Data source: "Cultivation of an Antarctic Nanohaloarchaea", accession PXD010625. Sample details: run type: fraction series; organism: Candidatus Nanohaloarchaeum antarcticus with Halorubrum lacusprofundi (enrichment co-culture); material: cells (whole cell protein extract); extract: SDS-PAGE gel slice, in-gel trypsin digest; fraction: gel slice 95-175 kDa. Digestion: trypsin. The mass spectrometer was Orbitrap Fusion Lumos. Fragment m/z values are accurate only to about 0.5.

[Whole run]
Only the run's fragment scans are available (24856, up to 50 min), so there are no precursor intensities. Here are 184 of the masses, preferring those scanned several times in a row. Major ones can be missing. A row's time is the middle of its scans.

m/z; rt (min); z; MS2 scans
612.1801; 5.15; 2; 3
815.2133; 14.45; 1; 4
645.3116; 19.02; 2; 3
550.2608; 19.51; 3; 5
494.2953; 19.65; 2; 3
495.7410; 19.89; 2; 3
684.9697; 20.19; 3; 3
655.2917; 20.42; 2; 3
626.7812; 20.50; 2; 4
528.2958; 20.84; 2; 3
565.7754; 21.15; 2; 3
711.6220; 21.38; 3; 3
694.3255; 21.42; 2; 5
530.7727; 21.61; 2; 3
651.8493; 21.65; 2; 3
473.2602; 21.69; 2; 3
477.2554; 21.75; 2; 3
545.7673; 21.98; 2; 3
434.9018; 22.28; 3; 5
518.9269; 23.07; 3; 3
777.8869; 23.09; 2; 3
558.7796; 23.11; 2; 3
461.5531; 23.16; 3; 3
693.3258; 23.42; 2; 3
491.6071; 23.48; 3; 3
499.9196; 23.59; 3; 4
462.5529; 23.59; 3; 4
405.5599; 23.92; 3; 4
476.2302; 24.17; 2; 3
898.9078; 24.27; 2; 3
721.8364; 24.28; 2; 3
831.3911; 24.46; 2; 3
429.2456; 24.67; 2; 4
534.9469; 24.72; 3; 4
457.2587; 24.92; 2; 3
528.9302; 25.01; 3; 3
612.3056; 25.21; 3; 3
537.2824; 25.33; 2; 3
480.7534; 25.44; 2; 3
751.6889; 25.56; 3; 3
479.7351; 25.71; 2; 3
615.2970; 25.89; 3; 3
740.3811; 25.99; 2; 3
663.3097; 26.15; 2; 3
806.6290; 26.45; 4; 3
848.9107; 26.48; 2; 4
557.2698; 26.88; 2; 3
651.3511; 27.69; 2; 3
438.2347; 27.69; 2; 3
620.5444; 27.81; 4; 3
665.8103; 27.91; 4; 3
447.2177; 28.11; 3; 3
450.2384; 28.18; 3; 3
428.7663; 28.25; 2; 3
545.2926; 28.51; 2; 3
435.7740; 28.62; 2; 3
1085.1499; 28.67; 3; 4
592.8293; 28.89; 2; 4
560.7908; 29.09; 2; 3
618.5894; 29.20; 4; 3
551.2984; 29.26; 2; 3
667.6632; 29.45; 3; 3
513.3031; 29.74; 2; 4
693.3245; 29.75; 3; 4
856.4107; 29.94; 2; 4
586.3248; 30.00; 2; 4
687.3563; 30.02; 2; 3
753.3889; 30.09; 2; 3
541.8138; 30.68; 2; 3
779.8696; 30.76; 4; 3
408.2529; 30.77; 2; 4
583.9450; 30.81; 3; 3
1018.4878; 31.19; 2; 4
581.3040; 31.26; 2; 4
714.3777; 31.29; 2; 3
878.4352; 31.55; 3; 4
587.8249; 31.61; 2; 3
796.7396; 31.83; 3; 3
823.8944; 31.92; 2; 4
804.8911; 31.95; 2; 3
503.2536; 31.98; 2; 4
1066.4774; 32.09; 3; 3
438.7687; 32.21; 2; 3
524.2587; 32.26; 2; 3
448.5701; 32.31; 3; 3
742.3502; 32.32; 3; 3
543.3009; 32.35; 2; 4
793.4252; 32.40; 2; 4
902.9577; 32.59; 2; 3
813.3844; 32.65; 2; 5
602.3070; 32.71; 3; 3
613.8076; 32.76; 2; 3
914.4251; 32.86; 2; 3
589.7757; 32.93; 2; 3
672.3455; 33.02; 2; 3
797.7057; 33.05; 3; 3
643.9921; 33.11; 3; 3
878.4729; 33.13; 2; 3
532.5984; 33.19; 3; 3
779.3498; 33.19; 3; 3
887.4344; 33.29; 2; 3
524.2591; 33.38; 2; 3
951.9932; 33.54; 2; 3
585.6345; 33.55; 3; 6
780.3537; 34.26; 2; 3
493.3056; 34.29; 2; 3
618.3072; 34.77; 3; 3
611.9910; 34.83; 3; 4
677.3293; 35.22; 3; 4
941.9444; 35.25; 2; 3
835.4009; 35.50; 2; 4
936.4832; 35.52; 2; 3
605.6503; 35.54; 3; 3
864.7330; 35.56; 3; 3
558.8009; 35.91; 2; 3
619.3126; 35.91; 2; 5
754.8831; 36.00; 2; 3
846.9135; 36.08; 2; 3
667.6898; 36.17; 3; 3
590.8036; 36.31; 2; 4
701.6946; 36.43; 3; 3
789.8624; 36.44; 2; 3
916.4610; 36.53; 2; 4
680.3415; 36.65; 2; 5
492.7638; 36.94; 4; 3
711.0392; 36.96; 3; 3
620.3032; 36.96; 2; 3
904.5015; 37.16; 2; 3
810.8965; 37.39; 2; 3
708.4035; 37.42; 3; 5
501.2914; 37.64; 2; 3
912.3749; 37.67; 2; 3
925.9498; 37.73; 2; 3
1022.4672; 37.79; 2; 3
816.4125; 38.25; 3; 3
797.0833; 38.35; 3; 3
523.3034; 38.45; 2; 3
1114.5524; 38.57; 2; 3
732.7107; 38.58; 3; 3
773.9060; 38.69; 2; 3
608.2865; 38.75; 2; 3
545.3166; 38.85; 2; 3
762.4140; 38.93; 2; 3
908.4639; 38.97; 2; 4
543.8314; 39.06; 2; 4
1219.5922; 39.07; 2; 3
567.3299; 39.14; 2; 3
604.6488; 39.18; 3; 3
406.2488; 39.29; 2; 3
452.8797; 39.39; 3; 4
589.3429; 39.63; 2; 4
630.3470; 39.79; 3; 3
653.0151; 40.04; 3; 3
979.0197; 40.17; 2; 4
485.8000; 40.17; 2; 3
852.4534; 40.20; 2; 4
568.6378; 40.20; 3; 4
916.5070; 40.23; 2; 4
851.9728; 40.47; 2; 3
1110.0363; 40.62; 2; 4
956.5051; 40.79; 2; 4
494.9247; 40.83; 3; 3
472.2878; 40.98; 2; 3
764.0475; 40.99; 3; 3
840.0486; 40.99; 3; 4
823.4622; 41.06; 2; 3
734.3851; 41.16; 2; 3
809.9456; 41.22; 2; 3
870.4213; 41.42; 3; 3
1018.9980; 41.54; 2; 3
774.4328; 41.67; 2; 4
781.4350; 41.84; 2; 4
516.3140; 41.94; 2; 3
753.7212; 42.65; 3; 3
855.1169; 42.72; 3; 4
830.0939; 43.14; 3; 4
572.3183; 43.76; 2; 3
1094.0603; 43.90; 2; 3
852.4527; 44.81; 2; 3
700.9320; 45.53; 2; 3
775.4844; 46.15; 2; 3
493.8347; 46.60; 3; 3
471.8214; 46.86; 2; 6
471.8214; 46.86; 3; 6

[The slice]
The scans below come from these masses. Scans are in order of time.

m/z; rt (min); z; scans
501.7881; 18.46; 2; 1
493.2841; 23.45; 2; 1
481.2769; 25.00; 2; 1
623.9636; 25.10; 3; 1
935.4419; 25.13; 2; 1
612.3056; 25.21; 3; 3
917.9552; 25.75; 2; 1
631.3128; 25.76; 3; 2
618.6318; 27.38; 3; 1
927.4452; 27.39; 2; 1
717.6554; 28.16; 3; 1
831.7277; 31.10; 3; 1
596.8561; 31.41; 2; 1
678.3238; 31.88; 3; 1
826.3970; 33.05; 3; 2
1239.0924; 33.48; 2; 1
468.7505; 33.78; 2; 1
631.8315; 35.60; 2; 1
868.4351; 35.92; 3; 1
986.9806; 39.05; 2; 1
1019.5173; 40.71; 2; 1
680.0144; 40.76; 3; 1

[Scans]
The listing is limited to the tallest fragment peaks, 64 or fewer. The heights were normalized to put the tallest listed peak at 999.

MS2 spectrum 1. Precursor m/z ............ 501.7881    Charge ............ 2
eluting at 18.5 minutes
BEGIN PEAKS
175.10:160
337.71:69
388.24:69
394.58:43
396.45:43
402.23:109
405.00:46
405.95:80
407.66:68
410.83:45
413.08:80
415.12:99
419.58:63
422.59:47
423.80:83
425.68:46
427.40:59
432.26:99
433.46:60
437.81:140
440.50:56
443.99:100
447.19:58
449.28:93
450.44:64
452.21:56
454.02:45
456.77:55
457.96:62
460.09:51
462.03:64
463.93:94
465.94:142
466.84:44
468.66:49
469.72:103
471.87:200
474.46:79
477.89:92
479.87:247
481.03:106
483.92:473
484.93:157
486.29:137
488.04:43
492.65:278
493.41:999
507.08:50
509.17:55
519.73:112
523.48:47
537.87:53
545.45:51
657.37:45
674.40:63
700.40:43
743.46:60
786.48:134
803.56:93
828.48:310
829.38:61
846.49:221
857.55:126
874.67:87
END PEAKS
Possible peptides:
- KAEELTRR | 85%
Peak assignments:
* 175.10 = y1
* 402.23 = y6²⁺
* 432.26 = y3
* 437.81 = y7²⁺
* 492.65 = prec-H2O²⁺
* 545.45 = y4
* 657.37 = y5-NH3
* 674.40 = y5
* 786.48 = y6-NH3
* 803.56 = y6
* 828.48 = b7
* 829.38 = b7 13C
* 857.55 = y7-NH3
* 874.67 = y7

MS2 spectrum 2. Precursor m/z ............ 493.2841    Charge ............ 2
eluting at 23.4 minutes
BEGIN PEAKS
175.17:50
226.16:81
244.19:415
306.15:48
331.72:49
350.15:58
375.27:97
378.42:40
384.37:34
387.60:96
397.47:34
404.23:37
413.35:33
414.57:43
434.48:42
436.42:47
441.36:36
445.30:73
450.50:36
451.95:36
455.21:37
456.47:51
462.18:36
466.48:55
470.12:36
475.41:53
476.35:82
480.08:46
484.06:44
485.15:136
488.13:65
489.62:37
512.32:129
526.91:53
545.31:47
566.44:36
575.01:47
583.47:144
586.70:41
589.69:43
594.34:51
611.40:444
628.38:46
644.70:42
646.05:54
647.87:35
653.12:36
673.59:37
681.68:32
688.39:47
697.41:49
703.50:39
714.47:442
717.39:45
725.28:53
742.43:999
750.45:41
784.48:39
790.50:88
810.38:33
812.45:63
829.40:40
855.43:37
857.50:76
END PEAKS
Possible peptides:
- RGVQAVMPK | 99%
Peak assignments:
* 226.16 = y2-H2O
* 244.19 = y2
* 375.27 = y3
* 441.36 = b4
* 485.15 = prec-NH3²⁺
* 512.32 = b5
* 545.31 = y5
* 583.47 = a6
* 594.34 = b6-NH3
* 611.40 = b6
* 714.47 = a7
* 742.43 = b7
* 812.45 = y8-NH3
* 829.40 = y8

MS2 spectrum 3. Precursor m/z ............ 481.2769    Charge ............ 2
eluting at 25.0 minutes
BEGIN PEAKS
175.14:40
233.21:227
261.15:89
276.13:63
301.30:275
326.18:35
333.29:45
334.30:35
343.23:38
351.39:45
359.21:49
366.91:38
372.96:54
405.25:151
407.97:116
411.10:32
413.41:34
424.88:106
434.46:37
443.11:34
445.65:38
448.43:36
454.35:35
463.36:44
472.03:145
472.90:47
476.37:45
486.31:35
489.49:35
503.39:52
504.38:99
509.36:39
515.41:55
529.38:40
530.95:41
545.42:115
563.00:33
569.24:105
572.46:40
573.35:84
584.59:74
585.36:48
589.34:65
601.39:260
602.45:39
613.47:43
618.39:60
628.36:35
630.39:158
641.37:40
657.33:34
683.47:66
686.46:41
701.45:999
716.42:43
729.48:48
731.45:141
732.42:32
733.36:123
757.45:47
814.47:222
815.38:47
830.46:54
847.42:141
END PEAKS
Possible peptides: unknown

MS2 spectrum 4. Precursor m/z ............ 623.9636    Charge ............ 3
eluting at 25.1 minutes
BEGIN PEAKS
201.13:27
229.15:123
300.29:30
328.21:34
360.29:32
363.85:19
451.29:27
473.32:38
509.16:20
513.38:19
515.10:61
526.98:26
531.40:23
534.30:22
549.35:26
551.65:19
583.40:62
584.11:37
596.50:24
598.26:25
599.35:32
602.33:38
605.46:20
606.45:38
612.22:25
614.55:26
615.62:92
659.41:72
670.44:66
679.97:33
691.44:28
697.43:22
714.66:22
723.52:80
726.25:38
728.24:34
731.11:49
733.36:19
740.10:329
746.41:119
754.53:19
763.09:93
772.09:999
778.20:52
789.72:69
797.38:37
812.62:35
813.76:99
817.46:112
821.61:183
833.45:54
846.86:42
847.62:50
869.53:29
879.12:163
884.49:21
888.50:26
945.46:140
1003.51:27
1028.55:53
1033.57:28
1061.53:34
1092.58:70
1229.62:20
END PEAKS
Possible peptides:
- IDVPSEHM(ox)GAASGEIQGR | 99%
Peak assignments:
* 201.13 = a2
* 229.15 = b2
* 300.29 = a3
* 328.21 = b3
* 360.29 = y3
* 602.33 = y5
* 615.62 = y12²⁺
* 659.41 = y6
* 679.97 = y13²⁺
* 723.52 = y14²⁺
* 746.41 = y7
* 763.09 = y15-H2O²⁺
* 772.09 = y15²⁺
* 817.46 = y8
* 821.61 = y16²⁺
* 879.12 = y17²⁺
* 888.50 = y9
* 945.46 = y10
* 1092.58 = y11
* 1229.62 = y12

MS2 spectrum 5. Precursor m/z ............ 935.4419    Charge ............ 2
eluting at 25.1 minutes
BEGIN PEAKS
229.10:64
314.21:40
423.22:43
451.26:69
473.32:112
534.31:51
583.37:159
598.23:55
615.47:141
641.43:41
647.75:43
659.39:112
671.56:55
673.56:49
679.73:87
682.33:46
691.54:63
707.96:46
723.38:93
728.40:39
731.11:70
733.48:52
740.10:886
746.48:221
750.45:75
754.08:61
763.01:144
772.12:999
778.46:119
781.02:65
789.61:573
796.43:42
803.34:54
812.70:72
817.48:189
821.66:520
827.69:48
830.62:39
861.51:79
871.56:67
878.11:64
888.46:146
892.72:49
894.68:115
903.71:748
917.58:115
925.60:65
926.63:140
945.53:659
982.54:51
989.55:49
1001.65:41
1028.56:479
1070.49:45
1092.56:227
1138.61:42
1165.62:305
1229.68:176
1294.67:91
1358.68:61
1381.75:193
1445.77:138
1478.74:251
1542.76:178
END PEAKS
Same neutral mass as scan 4, at another charge and at about the same time. Shared peaks include that scan's y10, y11, y12, y12²⁺, y13²⁺, y14²⁺, y15²⁺ and y16²⁺.
Possible peptides:
- IDVPSEHM(ox)GAASGEIQGR | 99%
Peak assignments:
* 229.10 = b2
* 473.32 = y4
* 615.47 = y12²⁺
* 659.39 = y6
* 679.73 = y13²⁺
* 723.38 = y14²⁺
* 728.40 = y7-H2O
* 746.48 = y7
* 750.45 = a7
* 763.01 = y15-H2O²⁺
* 772.12 = y15²⁺
* 778.46 = b7
* 817.48 = y8
* 821.66 = y16²⁺
* 871.56 = y9-NH3
* 888.46 = y9
* 925.60 = b8
* 926.63 = prec-H2O²⁺
* 945.53 = y10
* 982.54 = b9
* 1092.56 = y11
* 1229.68 = y12
* 1358.68 = y13
* 1445.77 = y14
* 1542.76 = y15

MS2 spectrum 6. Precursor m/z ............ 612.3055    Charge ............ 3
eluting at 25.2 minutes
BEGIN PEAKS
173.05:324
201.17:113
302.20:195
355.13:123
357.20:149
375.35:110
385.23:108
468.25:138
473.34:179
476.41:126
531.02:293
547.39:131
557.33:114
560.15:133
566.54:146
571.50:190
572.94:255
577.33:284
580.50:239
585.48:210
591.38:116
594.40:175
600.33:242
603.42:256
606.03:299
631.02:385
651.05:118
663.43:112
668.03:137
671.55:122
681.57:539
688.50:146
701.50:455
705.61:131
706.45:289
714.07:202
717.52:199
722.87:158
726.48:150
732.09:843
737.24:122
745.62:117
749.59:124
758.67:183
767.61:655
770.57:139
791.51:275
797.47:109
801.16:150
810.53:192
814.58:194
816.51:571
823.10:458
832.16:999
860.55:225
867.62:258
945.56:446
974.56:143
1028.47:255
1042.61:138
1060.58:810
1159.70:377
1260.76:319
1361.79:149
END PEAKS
Possible peptides:
- TAEATTTVDEDGIRVEK | 99%
Peak assignments:
* 173.05 = b2
* 302.20 = b3
* 355.13 = b4-H2O
* 375.35 = y3
* 473.34 = y8²⁺
* 531.02 = y9²⁺
* 557.33 = b6-H2O
* 571.50 = y10-H2O²⁺
* 580.50 = y10²⁺
* 631.02 = y11²⁺
* 681.57 = y12²⁺
* 701.50 = y6
* 732.09 = y13²⁺
* 767.61 = y14²⁺
* 816.51 = y7
* 823.10 = y15-H2O²⁺
* 832.16 = y15²⁺
* 867.62 = y16²⁺
* 945.56 = y8
* 1042.61 = y9-H2O
* 1060.58 = y9
* 1159.70 = y10
* 1260.76 = y11
* 1361.79 = y12

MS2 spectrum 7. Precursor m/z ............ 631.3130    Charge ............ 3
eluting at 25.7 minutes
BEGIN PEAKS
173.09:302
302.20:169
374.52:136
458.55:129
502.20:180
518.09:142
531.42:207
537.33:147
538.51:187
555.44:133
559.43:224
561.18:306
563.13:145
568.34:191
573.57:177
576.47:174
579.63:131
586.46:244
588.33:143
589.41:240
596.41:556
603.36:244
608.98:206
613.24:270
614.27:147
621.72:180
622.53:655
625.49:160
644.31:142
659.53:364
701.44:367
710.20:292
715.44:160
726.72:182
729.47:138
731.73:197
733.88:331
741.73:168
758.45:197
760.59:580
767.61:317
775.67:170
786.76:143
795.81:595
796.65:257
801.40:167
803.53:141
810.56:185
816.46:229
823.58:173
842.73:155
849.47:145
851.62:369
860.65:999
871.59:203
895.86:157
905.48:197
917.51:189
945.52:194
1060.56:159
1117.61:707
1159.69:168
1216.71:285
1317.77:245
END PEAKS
Relative to scan 6, this peptide measures about 57.02 Da heavier. Recurring here: that scan's b2, b3, y6, y7 and y8. Shifted by that mass, divided by the ion's charge: scan 6's y9 to 1117.61, y9²⁺ to 559.43, y10 to 1216.71, y10²⁺ to 608.98, y11 to 1317.77.
Possible peptides:
- TAEATTTVD(cam)EDGIRVEK | 60%
- TAEATTTVDE(cam)DGIRVEK | 15%
These differ only in where the modification sits.
Peak assignments for the leading candidate:
* 173.09 = b2
* 302.20 = b3
* 531.42 = y4
* 559.43 = y9²⁺
* 596.41 = b11²⁺
* 608.98 = y10²⁺
* 659.53 = y11²⁺
* 701.44 = y6
* 710.20 = y12²⁺
* 760.59 = y13²⁺
* 795.81 = y14²⁺
* 816.46 = y7
* 851.62 = y15-H2O²⁺
* 860.65 = y15²⁺
* 895.86 = y16²⁺
* 945.52 = y8
* 1117.61 = y9
* 1216.71 = y10
* 1317.77 = y11

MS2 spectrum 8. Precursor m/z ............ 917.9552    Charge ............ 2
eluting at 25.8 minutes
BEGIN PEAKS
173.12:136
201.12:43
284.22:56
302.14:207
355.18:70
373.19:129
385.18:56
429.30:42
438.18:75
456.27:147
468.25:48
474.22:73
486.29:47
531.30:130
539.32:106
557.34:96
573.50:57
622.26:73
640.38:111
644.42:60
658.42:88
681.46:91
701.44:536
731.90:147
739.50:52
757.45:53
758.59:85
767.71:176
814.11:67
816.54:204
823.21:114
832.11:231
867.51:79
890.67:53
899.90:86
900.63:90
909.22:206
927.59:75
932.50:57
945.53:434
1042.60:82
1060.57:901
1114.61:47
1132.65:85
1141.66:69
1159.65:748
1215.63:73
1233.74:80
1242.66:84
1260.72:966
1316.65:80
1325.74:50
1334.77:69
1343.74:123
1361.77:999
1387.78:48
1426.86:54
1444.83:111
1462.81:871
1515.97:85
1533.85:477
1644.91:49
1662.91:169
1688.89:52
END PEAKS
Same neutral mass as scan 6, at another charge. The peaks in common include scan 6's y10, y11, y12, y12²⁺, y13²⁺, y14²⁺, y15²⁺ and y16²⁺.
Possible peptides:
- TAEATTTVDEDGIRVEK | 99%
Peak assignments:
* 173.12 = b2
* 284.22 = b3-H2O
* 302.14 = b3
* 355.18 = b4-H2O
* 373.19 = b4
* 456.27 = b5-H2O
* 474.22 = b5
* 531.30 = y4
* 557.34 = b6-H2O
* 644.42 = y5
* 658.42 = b7-H2O
* 681.46 = y12²⁺
* 701.44 = y6
* 731.90 = y13²⁺
* 757.45 = b8-H2O
* 758.59 = y14-H2O²⁺
* 767.71 = y14²⁺
* 816.54 = y7
* 823.21 = y15-H2O²⁺
* 832.11 = y15²⁺
* 867.51 = y16²⁺
* 909.22 = prec-H2O²⁺
* 927.59 = y8-H2O
* 945.53 = y8
* 1042.60 = y9-H2O
* 1060.57 = y9
* 1141.66 = y10-H2O
* 1159.65 = y10
* 1242.66 = y11-H2O
* 1260.72 = y11
* 1343.74 = y12-H2O
* 1361.77 = y12
* 1444.83 = y13-H2O
* 1462.81 = y13
* 1533.85 = y14
* 1644.91 = y15-H2O
* 1662.91 = y15
* 1688.89 = b16

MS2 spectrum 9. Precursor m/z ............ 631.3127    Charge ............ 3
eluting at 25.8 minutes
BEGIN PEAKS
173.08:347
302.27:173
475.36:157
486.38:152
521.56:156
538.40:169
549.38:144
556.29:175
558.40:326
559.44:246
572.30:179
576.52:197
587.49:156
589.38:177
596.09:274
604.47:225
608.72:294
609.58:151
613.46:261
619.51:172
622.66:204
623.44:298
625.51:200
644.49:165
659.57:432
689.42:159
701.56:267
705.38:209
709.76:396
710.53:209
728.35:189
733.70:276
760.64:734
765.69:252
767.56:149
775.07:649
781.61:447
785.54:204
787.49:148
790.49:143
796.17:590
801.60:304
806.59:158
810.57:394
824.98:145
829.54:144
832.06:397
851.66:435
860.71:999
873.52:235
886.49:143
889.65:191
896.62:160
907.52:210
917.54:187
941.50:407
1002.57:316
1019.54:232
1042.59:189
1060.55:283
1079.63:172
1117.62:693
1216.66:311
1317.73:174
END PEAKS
Possible peptides:
- TAEATTTVDED(cam)GIRVEK | 40%
- TAEATTTVDE(cam)DGIRVEK | 20%
These differ only in where the modification sits.
Peak assignments for the leading candidate:
* 173.08 = b2
* 302.27 = b3
* 587.49 = b11-H2O²⁺
* 608.72 = y10²⁺
* 625.51 = prec-H2O³⁺
* 644.49 = y5
* 659.57 = y11²⁺
* 701.56 = y6
* 709.76 = y12²⁺
* 760.64 = y13²⁺
* 796.17 = y14²⁺
* 851.66 = y15-H2O²⁺
* 860.71 = y15²⁺
* 873.52 = y7
* 1002.57 = y8
* 1019.54 = b10
* 1117.62 = y9
* 1216.66 = y10
* 1317.73 = y11

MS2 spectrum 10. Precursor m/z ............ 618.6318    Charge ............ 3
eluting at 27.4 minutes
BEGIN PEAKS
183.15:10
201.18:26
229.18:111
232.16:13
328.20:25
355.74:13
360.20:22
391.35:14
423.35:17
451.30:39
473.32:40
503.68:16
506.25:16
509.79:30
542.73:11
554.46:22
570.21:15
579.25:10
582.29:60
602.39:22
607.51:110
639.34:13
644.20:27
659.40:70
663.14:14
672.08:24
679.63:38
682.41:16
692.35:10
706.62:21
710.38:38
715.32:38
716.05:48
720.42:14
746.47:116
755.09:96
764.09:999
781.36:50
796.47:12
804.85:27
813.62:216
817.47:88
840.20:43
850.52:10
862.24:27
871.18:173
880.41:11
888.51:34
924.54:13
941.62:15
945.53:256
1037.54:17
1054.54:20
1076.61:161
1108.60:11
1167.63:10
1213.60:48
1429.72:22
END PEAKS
Compared with scan 4, this peptide measures about 16.00 Da lighter. The peaks in common include that scan's b3, y3, y5, y6, y7, y8, y9 and y10. Moved by the same mass, divided by the ion's charge: that scan's y11 to 1076.61, y12 to 1213.60, y12²⁺ to 607.51, y13²⁺ to 672.08, y14²⁺ to 715.32.
Possible peptides:
- IDVPSEHMGAASGEIQGR | 99%
Peak assignments:
* 201.18 = a2
* 229.18 = b2
* 232.16 = y2
* 328.20 = b3
* 360.20 = y3
* 602.39 = y5
* 607.51 = y12²⁺
* 659.40 = y6
* 672.08 = y13²⁺
* 715.32 = y14²⁺
* 746.47 = y7
* 755.09 = y15-H2O²⁺
* 764.09 = y15²⁺
* 813.62 = y16²⁺
* 817.47 = y8
* 871.18 = y17²⁺
* 888.51 = y9
* 945.53 = y10
* 1037.54 = b10
* 1076.61 = y11
* 1108.60 = b11
* 1213.60 = y12
* 1429.72 = y14

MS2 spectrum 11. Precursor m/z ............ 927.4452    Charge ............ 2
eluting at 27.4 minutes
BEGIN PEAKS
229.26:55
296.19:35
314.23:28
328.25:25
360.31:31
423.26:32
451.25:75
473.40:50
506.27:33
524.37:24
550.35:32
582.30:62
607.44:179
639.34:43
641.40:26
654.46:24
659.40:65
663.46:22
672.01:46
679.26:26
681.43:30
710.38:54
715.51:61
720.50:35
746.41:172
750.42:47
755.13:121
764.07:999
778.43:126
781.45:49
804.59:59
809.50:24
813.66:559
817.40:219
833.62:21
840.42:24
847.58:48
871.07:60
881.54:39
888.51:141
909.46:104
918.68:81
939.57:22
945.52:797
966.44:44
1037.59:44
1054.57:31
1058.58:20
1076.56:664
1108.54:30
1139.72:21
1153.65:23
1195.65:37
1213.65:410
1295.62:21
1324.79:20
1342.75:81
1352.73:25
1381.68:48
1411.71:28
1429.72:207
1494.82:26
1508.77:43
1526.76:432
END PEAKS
The same neutral mass as scan 10, at another charge and at about the same time. Recurring here: that scan's y12, y12²⁺, y13²⁺, y14, y14²⁺, y15²⁺, y16²⁺ and y17²⁺.
Possible peptides:
- IDVPSEHMGAASGEIQGR | 99%
Peak assignments:
* 229.26 = b2
* 328.25 = b3
* 360.31 = y3
* 607.44 = y12²⁺
* 659.40 = y6
* 672.01 = y13²⁺
* 715.51 = y14²⁺
* 746.41 = y7
* 750.42 = a7
* 755.13 = y15-H2O²⁺
* 764.07 = y15²⁺
* 778.43 = b7
* 813.66 = y16²⁺
* 817.40 = y8
* 871.07 = y17²⁺
* 881.54 = a8
* 888.51 = y9
* 909.46 = b8
* 918.68 = prec-H2O²⁺
* 945.52 = y10
* 966.44 = b9
* 1037.59 = b10
* 1058.58 = y11-H2O
* 1076.56 = y11
* 1108.54 = b11
* 1213.65 = y12
* 1324.79 = y13-H2O
* 1342.75 = y13
* 1381.68 = b14
* 1411.71 = y14-H2O
* 1429.72 = y14
* 1494.82 = b15
* 1508.77 = y15-H2O
* 1526.76 = y15

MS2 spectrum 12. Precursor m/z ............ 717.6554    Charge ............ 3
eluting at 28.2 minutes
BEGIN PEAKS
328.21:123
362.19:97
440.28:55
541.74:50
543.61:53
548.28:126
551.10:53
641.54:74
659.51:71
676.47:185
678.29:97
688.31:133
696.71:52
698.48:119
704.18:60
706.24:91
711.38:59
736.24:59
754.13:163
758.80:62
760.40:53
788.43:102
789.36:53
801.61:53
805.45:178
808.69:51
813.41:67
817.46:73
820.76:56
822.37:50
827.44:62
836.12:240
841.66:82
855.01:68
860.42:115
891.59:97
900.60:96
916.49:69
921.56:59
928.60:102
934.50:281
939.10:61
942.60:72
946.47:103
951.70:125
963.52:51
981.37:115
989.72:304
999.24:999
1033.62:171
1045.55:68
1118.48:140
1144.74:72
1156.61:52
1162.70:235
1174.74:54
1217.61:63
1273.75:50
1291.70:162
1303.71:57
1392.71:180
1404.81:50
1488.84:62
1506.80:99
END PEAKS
Possible peptides: unidentified

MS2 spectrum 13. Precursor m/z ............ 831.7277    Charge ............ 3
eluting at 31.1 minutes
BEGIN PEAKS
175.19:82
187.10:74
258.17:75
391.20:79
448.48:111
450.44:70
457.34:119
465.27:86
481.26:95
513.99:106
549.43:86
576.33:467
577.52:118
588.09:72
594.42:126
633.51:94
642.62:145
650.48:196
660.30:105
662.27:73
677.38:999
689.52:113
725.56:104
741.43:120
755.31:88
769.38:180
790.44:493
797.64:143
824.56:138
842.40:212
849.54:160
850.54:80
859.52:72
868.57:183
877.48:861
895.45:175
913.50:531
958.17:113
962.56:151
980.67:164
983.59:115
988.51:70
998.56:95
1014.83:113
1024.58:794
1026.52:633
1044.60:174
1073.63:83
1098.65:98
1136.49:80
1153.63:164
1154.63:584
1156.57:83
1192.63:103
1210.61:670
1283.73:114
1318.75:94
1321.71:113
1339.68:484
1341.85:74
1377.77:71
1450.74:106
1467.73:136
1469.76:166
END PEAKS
Possible peptides:
- SQQHLM(ox)TAIQEGEFSITGQSER | 99%
Peak assignments:
* 175.19 = y1
* 187.10 = y3-H2O²⁺
* 391.20 = y3
* 457.34 = b8²⁺
* 481.26 = b4
* 513.99 = b9²⁺
* 576.33 = y5
* 577.52 = y5 13C
* 594.42 = b5
* 633.51 = b11-H2O²⁺
* 642.62 = b11²⁺
* 660.30 = y6-NH3
* 677.38 = y6
* 725.56 = y13-H2O²⁺
* 741.43 = b6
* 790.44 = y7
* 842.40 = b7
* 859.52 = y8-H2O
* 877.48 = y8
* 895.45 = b8-H2O
* 913.50 = b8
* 1024.58 = y9
* 1026.52 = b9
* 1136.49 = y10-NH3 or b10-H2O
* 1153.63 = y10
* 1154.63 = b10
* 1192.63 = y11-H2O
* 1210.61 = y11
* 1283.73 = b11
* 1321.71 = y12-H2O
* 1339.68 = y12
* 1450.74 = y13-NH3
* 1467.73 = y13
* 1469.76 = b13

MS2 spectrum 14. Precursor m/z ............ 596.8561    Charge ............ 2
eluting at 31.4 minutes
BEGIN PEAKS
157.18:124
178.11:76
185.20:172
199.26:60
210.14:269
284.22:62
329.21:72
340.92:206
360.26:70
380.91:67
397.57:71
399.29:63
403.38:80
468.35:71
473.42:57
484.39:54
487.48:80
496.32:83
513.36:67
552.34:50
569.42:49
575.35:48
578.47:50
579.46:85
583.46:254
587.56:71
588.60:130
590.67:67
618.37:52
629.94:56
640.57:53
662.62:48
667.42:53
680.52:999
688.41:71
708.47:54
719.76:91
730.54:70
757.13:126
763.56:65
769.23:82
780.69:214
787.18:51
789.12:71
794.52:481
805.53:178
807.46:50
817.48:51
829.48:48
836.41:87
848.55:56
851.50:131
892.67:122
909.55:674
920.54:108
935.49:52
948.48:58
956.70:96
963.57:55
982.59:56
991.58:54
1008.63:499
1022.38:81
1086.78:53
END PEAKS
Possible peptides:
- AIVDNPPVVIR | 99%
Peak assignments:
* 157.18 = a2 or y1-H2O
* 185.20 = b2
* 284.22 = b3
* 340.92 = y6²⁺
* 399.29 = b4
* 468.35 = y4-H2O
* 496.32 = b5-NH3
* 513.36 = b5
* 583.46 = y5
* 680.52 = y6
* 794.52 = y7
* 909.55 = y8
* 991.58 = y9-NH3
* 1008.63 = y9

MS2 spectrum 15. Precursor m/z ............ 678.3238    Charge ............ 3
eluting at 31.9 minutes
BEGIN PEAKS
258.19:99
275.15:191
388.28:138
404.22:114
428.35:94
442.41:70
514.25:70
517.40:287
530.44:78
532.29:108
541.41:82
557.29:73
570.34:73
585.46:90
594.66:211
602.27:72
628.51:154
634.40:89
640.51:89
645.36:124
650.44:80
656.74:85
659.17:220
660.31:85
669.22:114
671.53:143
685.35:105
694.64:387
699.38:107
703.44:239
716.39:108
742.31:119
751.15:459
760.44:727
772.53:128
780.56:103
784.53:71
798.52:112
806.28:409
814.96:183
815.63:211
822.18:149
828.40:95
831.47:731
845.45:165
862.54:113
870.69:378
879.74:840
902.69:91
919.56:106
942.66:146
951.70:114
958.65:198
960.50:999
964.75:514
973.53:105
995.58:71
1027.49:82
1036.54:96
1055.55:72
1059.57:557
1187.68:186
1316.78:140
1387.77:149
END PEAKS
Possible peptides:
- NC(cam)EQLAEKVEAGWEVNR as its M+1 isotope | 99%
Peak assignments:
* 275.15 = b2
* 388.28 = y3
* 404.22 = b3
* 514.25 = b4-H2O
* 517.40 = y4
* 530.44 = y9²⁺
* 532.29 = b4
* 585.46 = y10-H2O²⁺
* 594.66 = y10²⁺
* 645.36 = b5
* 659.17 = y11²⁺
* 685.35 = y5-H2O or y12-H2O²⁺
* 694.64 = y12²⁺
* 699.38 = b6-NH3
* 703.44 = y5
* 716.39 = b6
* 751.15 = y13²⁺
* 760.44 = y6
* 814.96 = y14²⁺
* 828.40 = b7-NH3
* 831.47 = y7
* 845.45 = b7
* 870.69 = y15-H2O²⁺
* 879.74 = y15²⁺
* 960.50 = y8
* 973.53 = b8
* 1055.55 = b9-NH3
* 1059.57 = y9
* 1187.68 = y10
* 1316.78 = y11
* 1387.77 = y12

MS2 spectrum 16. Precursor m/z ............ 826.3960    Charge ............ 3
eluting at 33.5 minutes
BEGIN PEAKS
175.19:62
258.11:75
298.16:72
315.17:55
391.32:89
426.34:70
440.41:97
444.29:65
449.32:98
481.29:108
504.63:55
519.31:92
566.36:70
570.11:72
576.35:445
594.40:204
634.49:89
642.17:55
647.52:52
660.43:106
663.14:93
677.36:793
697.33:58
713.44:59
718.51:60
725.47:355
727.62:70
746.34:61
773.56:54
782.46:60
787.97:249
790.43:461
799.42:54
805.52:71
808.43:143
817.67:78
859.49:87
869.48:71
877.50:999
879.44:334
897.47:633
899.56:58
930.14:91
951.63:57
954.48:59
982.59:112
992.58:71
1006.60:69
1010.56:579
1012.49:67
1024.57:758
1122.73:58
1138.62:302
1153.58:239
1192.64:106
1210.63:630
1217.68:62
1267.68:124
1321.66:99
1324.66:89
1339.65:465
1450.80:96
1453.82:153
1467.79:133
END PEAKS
Compared with scan 13, the neutral mass is about 16.00 Da lighter. The peaks in common include that scan's y6, y7, y8, y9, y10, y11, y12 and y13. Shifted by that mass, divided by the ion's charge: scan 13's b6 to 725.47, b8 to 897.47, b8²⁺ to 449.32, b9 to 1010.56, b10 to 1138.62.
Possible peptides:
- SQQHLMTAIQEGEFSITGQSER | 99%
Peak assignments:
* 175.19 = y1
* 391.32 = y3
* 440.41 = b8-H2O²⁺
* 449.32 = b8²⁺
* 481.29 = b4
* 519.31 = y4
* 566.36 = a5
* 576.35 = y5
* 594.40 = b5
* 634.49 = b11²⁺
* 660.43 = y6-NH3
* 663.14 = b12²⁺
* 677.36 = y6
* 718.51 = b13-H2O²⁺
* 725.47 = b6
* 727.62 = b13²⁺
* 790.43 = y7
* 808.43 = b7-H2O
* 859.49 = y8-H2O
* 869.48 = a8
* 877.50 = y8
* 879.44 = b8-H2O
* 897.47 = b8
* 951.63 = b17²⁺
* 982.59 = a9
* 992.58 = b9-H2O
* 1006.60 = y9-H2O
* 1010.56 = b9
* 1024.57 = y9
* 1122.73 = y20-H2O²⁺
* 1138.62 = b10
* 1153.58 = y10
* 1192.64 = y11-H2O
* 1210.63 = y11
* 1267.68 = b11
* 1321.66 = y12-H2O
* 1324.66 = b12
* 1339.65 = y12
* 1450.80 = y13-NH3
* 1453.82 = b13
* 1467.79 = y13

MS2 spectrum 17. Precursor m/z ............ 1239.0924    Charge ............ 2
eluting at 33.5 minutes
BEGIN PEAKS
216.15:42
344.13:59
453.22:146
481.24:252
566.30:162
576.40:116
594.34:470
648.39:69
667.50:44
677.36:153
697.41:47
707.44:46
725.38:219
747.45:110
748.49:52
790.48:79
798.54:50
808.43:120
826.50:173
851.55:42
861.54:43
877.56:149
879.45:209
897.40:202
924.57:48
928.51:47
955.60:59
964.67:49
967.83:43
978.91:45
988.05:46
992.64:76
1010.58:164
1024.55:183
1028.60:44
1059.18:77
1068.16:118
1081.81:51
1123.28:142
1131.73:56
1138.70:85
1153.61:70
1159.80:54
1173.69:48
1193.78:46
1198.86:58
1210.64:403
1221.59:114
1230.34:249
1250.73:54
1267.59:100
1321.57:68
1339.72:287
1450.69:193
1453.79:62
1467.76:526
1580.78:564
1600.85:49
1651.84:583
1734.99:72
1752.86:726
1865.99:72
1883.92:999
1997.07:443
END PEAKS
Same neutral mass as scan 16, in a different charge state and at about the same time. Recurring here: scan 16's y6, y7, y8, y9, y10, y11, y12 and y13.
Possible peptides:
- SQQHLMTAIQEGEFSITGQSER | 99%
Peak assignments:
* 216.15 = b2
* 344.13 = b3
* 453.22 = a4
* 481.24 = b4
* 566.30 = a5
* 576.40 = y5 or b5-H2O
* 594.34 = b5
* 677.36 = y6
* 697.41 = a6
* 707.44 = b6-H2O
* 725.38 = b6
* 790.48 = y7
* 798.54 = a7
* 808.43 = b7-H2O
* 826.50 = b7
* 877.56 = y8
* 879.45 = b8-H2O
* 897.40 = b8
* 992.64 = b9-H2O
* 1010.58 = b9
* 1024.55 = y9
* 1131.73 = y20²⁺
* 1138.70 = b10
* 1153.61 = y10
* 1210.64 = y11
* 1230.34 = prec-H2O²⁺
* 1250.73 = b11-NH3
* 1267.59 = b11
* 1321.57 = y12-H2O
* 1339.72 = y12
* 1450.69 = y13-NH3
* 1453.79 = b13
* 1467.76 = y13
* 1580.78 = y14
* 1600.85 = b14
* 1651.84 = y15
* 1734.99 = y16-H2O
* 1752.86 = y16
* 1865.99 = y17-H2O
* 1883.92 = y17
* 1997.07 = y18

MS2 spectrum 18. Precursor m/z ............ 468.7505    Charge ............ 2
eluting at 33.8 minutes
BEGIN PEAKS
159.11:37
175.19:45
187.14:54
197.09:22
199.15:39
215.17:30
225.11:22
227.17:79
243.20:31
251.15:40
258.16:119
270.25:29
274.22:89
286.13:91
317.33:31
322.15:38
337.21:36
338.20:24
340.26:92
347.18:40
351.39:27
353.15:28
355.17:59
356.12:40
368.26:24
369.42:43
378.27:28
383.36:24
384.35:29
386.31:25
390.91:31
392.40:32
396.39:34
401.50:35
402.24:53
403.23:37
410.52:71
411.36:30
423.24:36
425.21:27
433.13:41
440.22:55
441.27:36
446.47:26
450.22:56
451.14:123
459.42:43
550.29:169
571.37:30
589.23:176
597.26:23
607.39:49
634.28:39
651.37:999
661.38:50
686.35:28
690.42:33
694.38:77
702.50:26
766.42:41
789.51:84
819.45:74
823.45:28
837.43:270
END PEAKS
Possible peptides:
- VWTFEVR | 95%
Peak assignments:
* 159.11 = imm(W)
* 175.19 = y1
* 258.16 = a2
* 274.22 = y2
* 286.13 = b2
* 403.23 = y3
* 550.29 = y4
* 634.28 = y5-NH3
* 651.37 = y5
* 819.45 = y6-H2O
* 837.43 = y6

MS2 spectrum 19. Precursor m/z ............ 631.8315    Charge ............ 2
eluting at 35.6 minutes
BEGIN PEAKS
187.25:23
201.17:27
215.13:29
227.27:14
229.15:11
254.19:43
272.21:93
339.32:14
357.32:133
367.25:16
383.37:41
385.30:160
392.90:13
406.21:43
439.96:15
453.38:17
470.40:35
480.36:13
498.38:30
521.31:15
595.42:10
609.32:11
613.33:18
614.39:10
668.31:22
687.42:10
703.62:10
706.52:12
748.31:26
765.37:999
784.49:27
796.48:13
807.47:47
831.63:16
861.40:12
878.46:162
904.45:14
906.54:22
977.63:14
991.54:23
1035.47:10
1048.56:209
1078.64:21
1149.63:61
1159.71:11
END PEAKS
Possible peptides:
- ITGLIPFDAC(cam)R | 99%
Peak assignments:
* 187.25 = a2
* 215.13 = b2
* 254.19 = b3-H2O
* 272.21 = b3
* 357.32 = a4
* 383.37 = y6²⁺
* 385.30 = b4
* 406.21 = y3
* 470.40 = a5
* 480.36 = b5-H2O
* 498.38 = b5
* 595.42 = b6
* 668.31 = y5
* 748.31 = y6-NH3
* 765.37 = y6
* 878.46 = y7
* 991.54 = y8
* 1048.56 = y9
* 1149.63 = y10

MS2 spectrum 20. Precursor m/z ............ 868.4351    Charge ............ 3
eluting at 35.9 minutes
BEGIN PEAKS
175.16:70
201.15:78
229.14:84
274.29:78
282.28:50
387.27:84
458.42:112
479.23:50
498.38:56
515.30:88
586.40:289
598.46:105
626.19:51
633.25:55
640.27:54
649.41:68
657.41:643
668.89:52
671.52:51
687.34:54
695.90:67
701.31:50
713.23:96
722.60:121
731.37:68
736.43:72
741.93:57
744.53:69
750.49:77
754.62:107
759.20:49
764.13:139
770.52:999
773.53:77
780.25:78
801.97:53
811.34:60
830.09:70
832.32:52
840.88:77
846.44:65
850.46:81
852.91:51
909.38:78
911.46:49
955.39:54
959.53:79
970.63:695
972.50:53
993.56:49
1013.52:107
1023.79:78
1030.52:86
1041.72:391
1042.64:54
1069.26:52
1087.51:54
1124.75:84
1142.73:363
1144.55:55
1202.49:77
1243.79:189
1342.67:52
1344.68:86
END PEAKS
Possible peptides:
- EVASQTNDNAGDGTTTATVLAQAIVR | 99%
Peak assignments:
* 175.16 = y1
* 201.15 = a2
* 229.14 = b2
* 274.29 = y2
* 387.27 = y3 or b4
* 458.42 = y4
* 515.30 = b5
* 586.40 = y5
* 598.46 = b6-H2O
* 657.41 = y6
* 722.60 = b15-H2O²⁺
* 731.37 = b15²⁺
* 759.20 = y15²⁺
* 770.52 = y7
* 959.53 = b9
* 970.63 = y9
* 1013.52 = b10-NH3
* 1030.52 = b10
* 1041.72 = y10
* 1042.64 = y10 13C
* 1087.51 = b11
* 1124.75 = y11-H2O
* 1142.73 = y11
* 1202.49 = b12
* 1243.79 = y12
* 1342.67 = b14-H2O
* 1344.68 = y13

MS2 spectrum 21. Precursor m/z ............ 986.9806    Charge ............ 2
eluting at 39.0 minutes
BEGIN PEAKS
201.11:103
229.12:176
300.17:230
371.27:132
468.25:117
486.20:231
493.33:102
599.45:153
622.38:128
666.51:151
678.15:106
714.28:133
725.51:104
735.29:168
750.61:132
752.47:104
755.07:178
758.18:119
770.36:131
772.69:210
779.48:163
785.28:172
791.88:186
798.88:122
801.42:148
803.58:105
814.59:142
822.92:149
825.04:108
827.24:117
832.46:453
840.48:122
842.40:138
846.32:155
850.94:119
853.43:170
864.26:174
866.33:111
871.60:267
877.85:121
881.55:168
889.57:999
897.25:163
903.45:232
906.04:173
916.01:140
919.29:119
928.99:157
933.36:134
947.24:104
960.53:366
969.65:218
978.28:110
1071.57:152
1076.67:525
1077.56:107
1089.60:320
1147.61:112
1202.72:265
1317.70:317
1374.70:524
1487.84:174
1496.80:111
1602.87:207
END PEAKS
Possible peptides: not identified

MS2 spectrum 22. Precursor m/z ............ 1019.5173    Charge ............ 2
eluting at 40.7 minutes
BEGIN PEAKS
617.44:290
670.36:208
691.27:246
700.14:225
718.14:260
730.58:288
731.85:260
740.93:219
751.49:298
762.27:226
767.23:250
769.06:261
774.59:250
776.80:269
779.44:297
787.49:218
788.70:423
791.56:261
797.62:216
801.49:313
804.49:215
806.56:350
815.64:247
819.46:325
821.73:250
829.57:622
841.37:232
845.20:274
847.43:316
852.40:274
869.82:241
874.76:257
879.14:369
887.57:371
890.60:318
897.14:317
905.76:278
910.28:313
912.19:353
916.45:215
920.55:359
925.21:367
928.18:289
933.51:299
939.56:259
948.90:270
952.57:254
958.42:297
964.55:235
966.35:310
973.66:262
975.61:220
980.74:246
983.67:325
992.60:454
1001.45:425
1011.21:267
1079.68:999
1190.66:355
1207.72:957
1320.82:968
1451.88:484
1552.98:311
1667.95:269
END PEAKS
Possible peptides:
- GAIEDTMLQSYVLNAVASR | 99%
Peak assignments:
* 617.44 = y6
* 730.58 = y7
* 829.57 = y8
* 975.61 = y9-NH3
* 992.60 = y9
* 1079.68 = y10
* 1207.72 = y11
* 1320.82 = y12
* 1451.88 = y13
* 1552.98 = y14
* 1667.95 = y15

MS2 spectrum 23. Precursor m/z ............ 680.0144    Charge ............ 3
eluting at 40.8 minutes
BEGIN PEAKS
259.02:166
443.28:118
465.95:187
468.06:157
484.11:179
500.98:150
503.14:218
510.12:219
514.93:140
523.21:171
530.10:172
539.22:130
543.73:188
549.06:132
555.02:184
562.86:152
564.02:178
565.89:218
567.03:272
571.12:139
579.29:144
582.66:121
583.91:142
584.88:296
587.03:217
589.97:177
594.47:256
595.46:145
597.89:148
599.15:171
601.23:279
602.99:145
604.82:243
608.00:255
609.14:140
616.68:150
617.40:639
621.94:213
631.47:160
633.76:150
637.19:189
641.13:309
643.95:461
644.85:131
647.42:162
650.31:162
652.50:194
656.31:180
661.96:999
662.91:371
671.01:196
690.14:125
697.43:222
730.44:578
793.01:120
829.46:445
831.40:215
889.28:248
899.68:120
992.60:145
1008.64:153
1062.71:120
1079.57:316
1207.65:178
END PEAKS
The same neutral mass as scan 22, at another charge and at about the same time. The peaks in common include that scan's y6, y7, y8, y9, y10 and y11.
Possible peptides:
- GAIEDTMLQSYVLNAVASR | 90%
Peak assignments:
* 503.14 = y5
* 604.82 = y11²⁺
* 617.40 = y6
* 730.44 = y7
* 829.46 = y8
* 831.40 = b8
* 992.60 = y9
* 1079.57 = y10
* 1207.65 = y11

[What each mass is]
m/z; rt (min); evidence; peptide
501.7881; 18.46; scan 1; KAEELTRR
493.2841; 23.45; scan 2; RGVQAVMPK
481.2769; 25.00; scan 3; no label
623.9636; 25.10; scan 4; IDVPSEHM(ox)GAASGEIQGR
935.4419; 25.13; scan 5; IDVPSEHM(ox)GAASGEIQGR
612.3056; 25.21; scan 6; TAEATTTVDEDGIRVEK
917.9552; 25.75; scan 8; TAEATTTVDEDGIRVEK
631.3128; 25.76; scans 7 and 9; TAEATTTVD(cam)EDGIRVEK (uncertain)
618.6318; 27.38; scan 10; IDVPSEHMGAASGEIQGR
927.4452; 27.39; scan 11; IDVPSEHMGAASGEIQGR
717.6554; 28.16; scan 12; no label
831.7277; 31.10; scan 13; SQQHLM(ox)TAIQEGEFSITGQSER
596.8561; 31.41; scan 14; AIVDNPPVVIR
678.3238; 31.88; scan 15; NC(cam)EQLAEKVEAGWEVNR as its M+1 isotope
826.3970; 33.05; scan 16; SQQHLMTAIQEGEFSITGQSER
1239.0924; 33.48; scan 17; SQQHLMTAIQEGEFSITGQSER
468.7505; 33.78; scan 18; VWTFEVR
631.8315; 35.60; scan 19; ITGLIPFDAC(cam)R
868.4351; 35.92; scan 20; EVASQTNDNAGDGTTTATVLAQAIVR
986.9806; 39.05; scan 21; no label
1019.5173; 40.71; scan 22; GAIEDTMLQSYVLNAVASR
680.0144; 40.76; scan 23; GAIEDTMLQSYVLNAVASR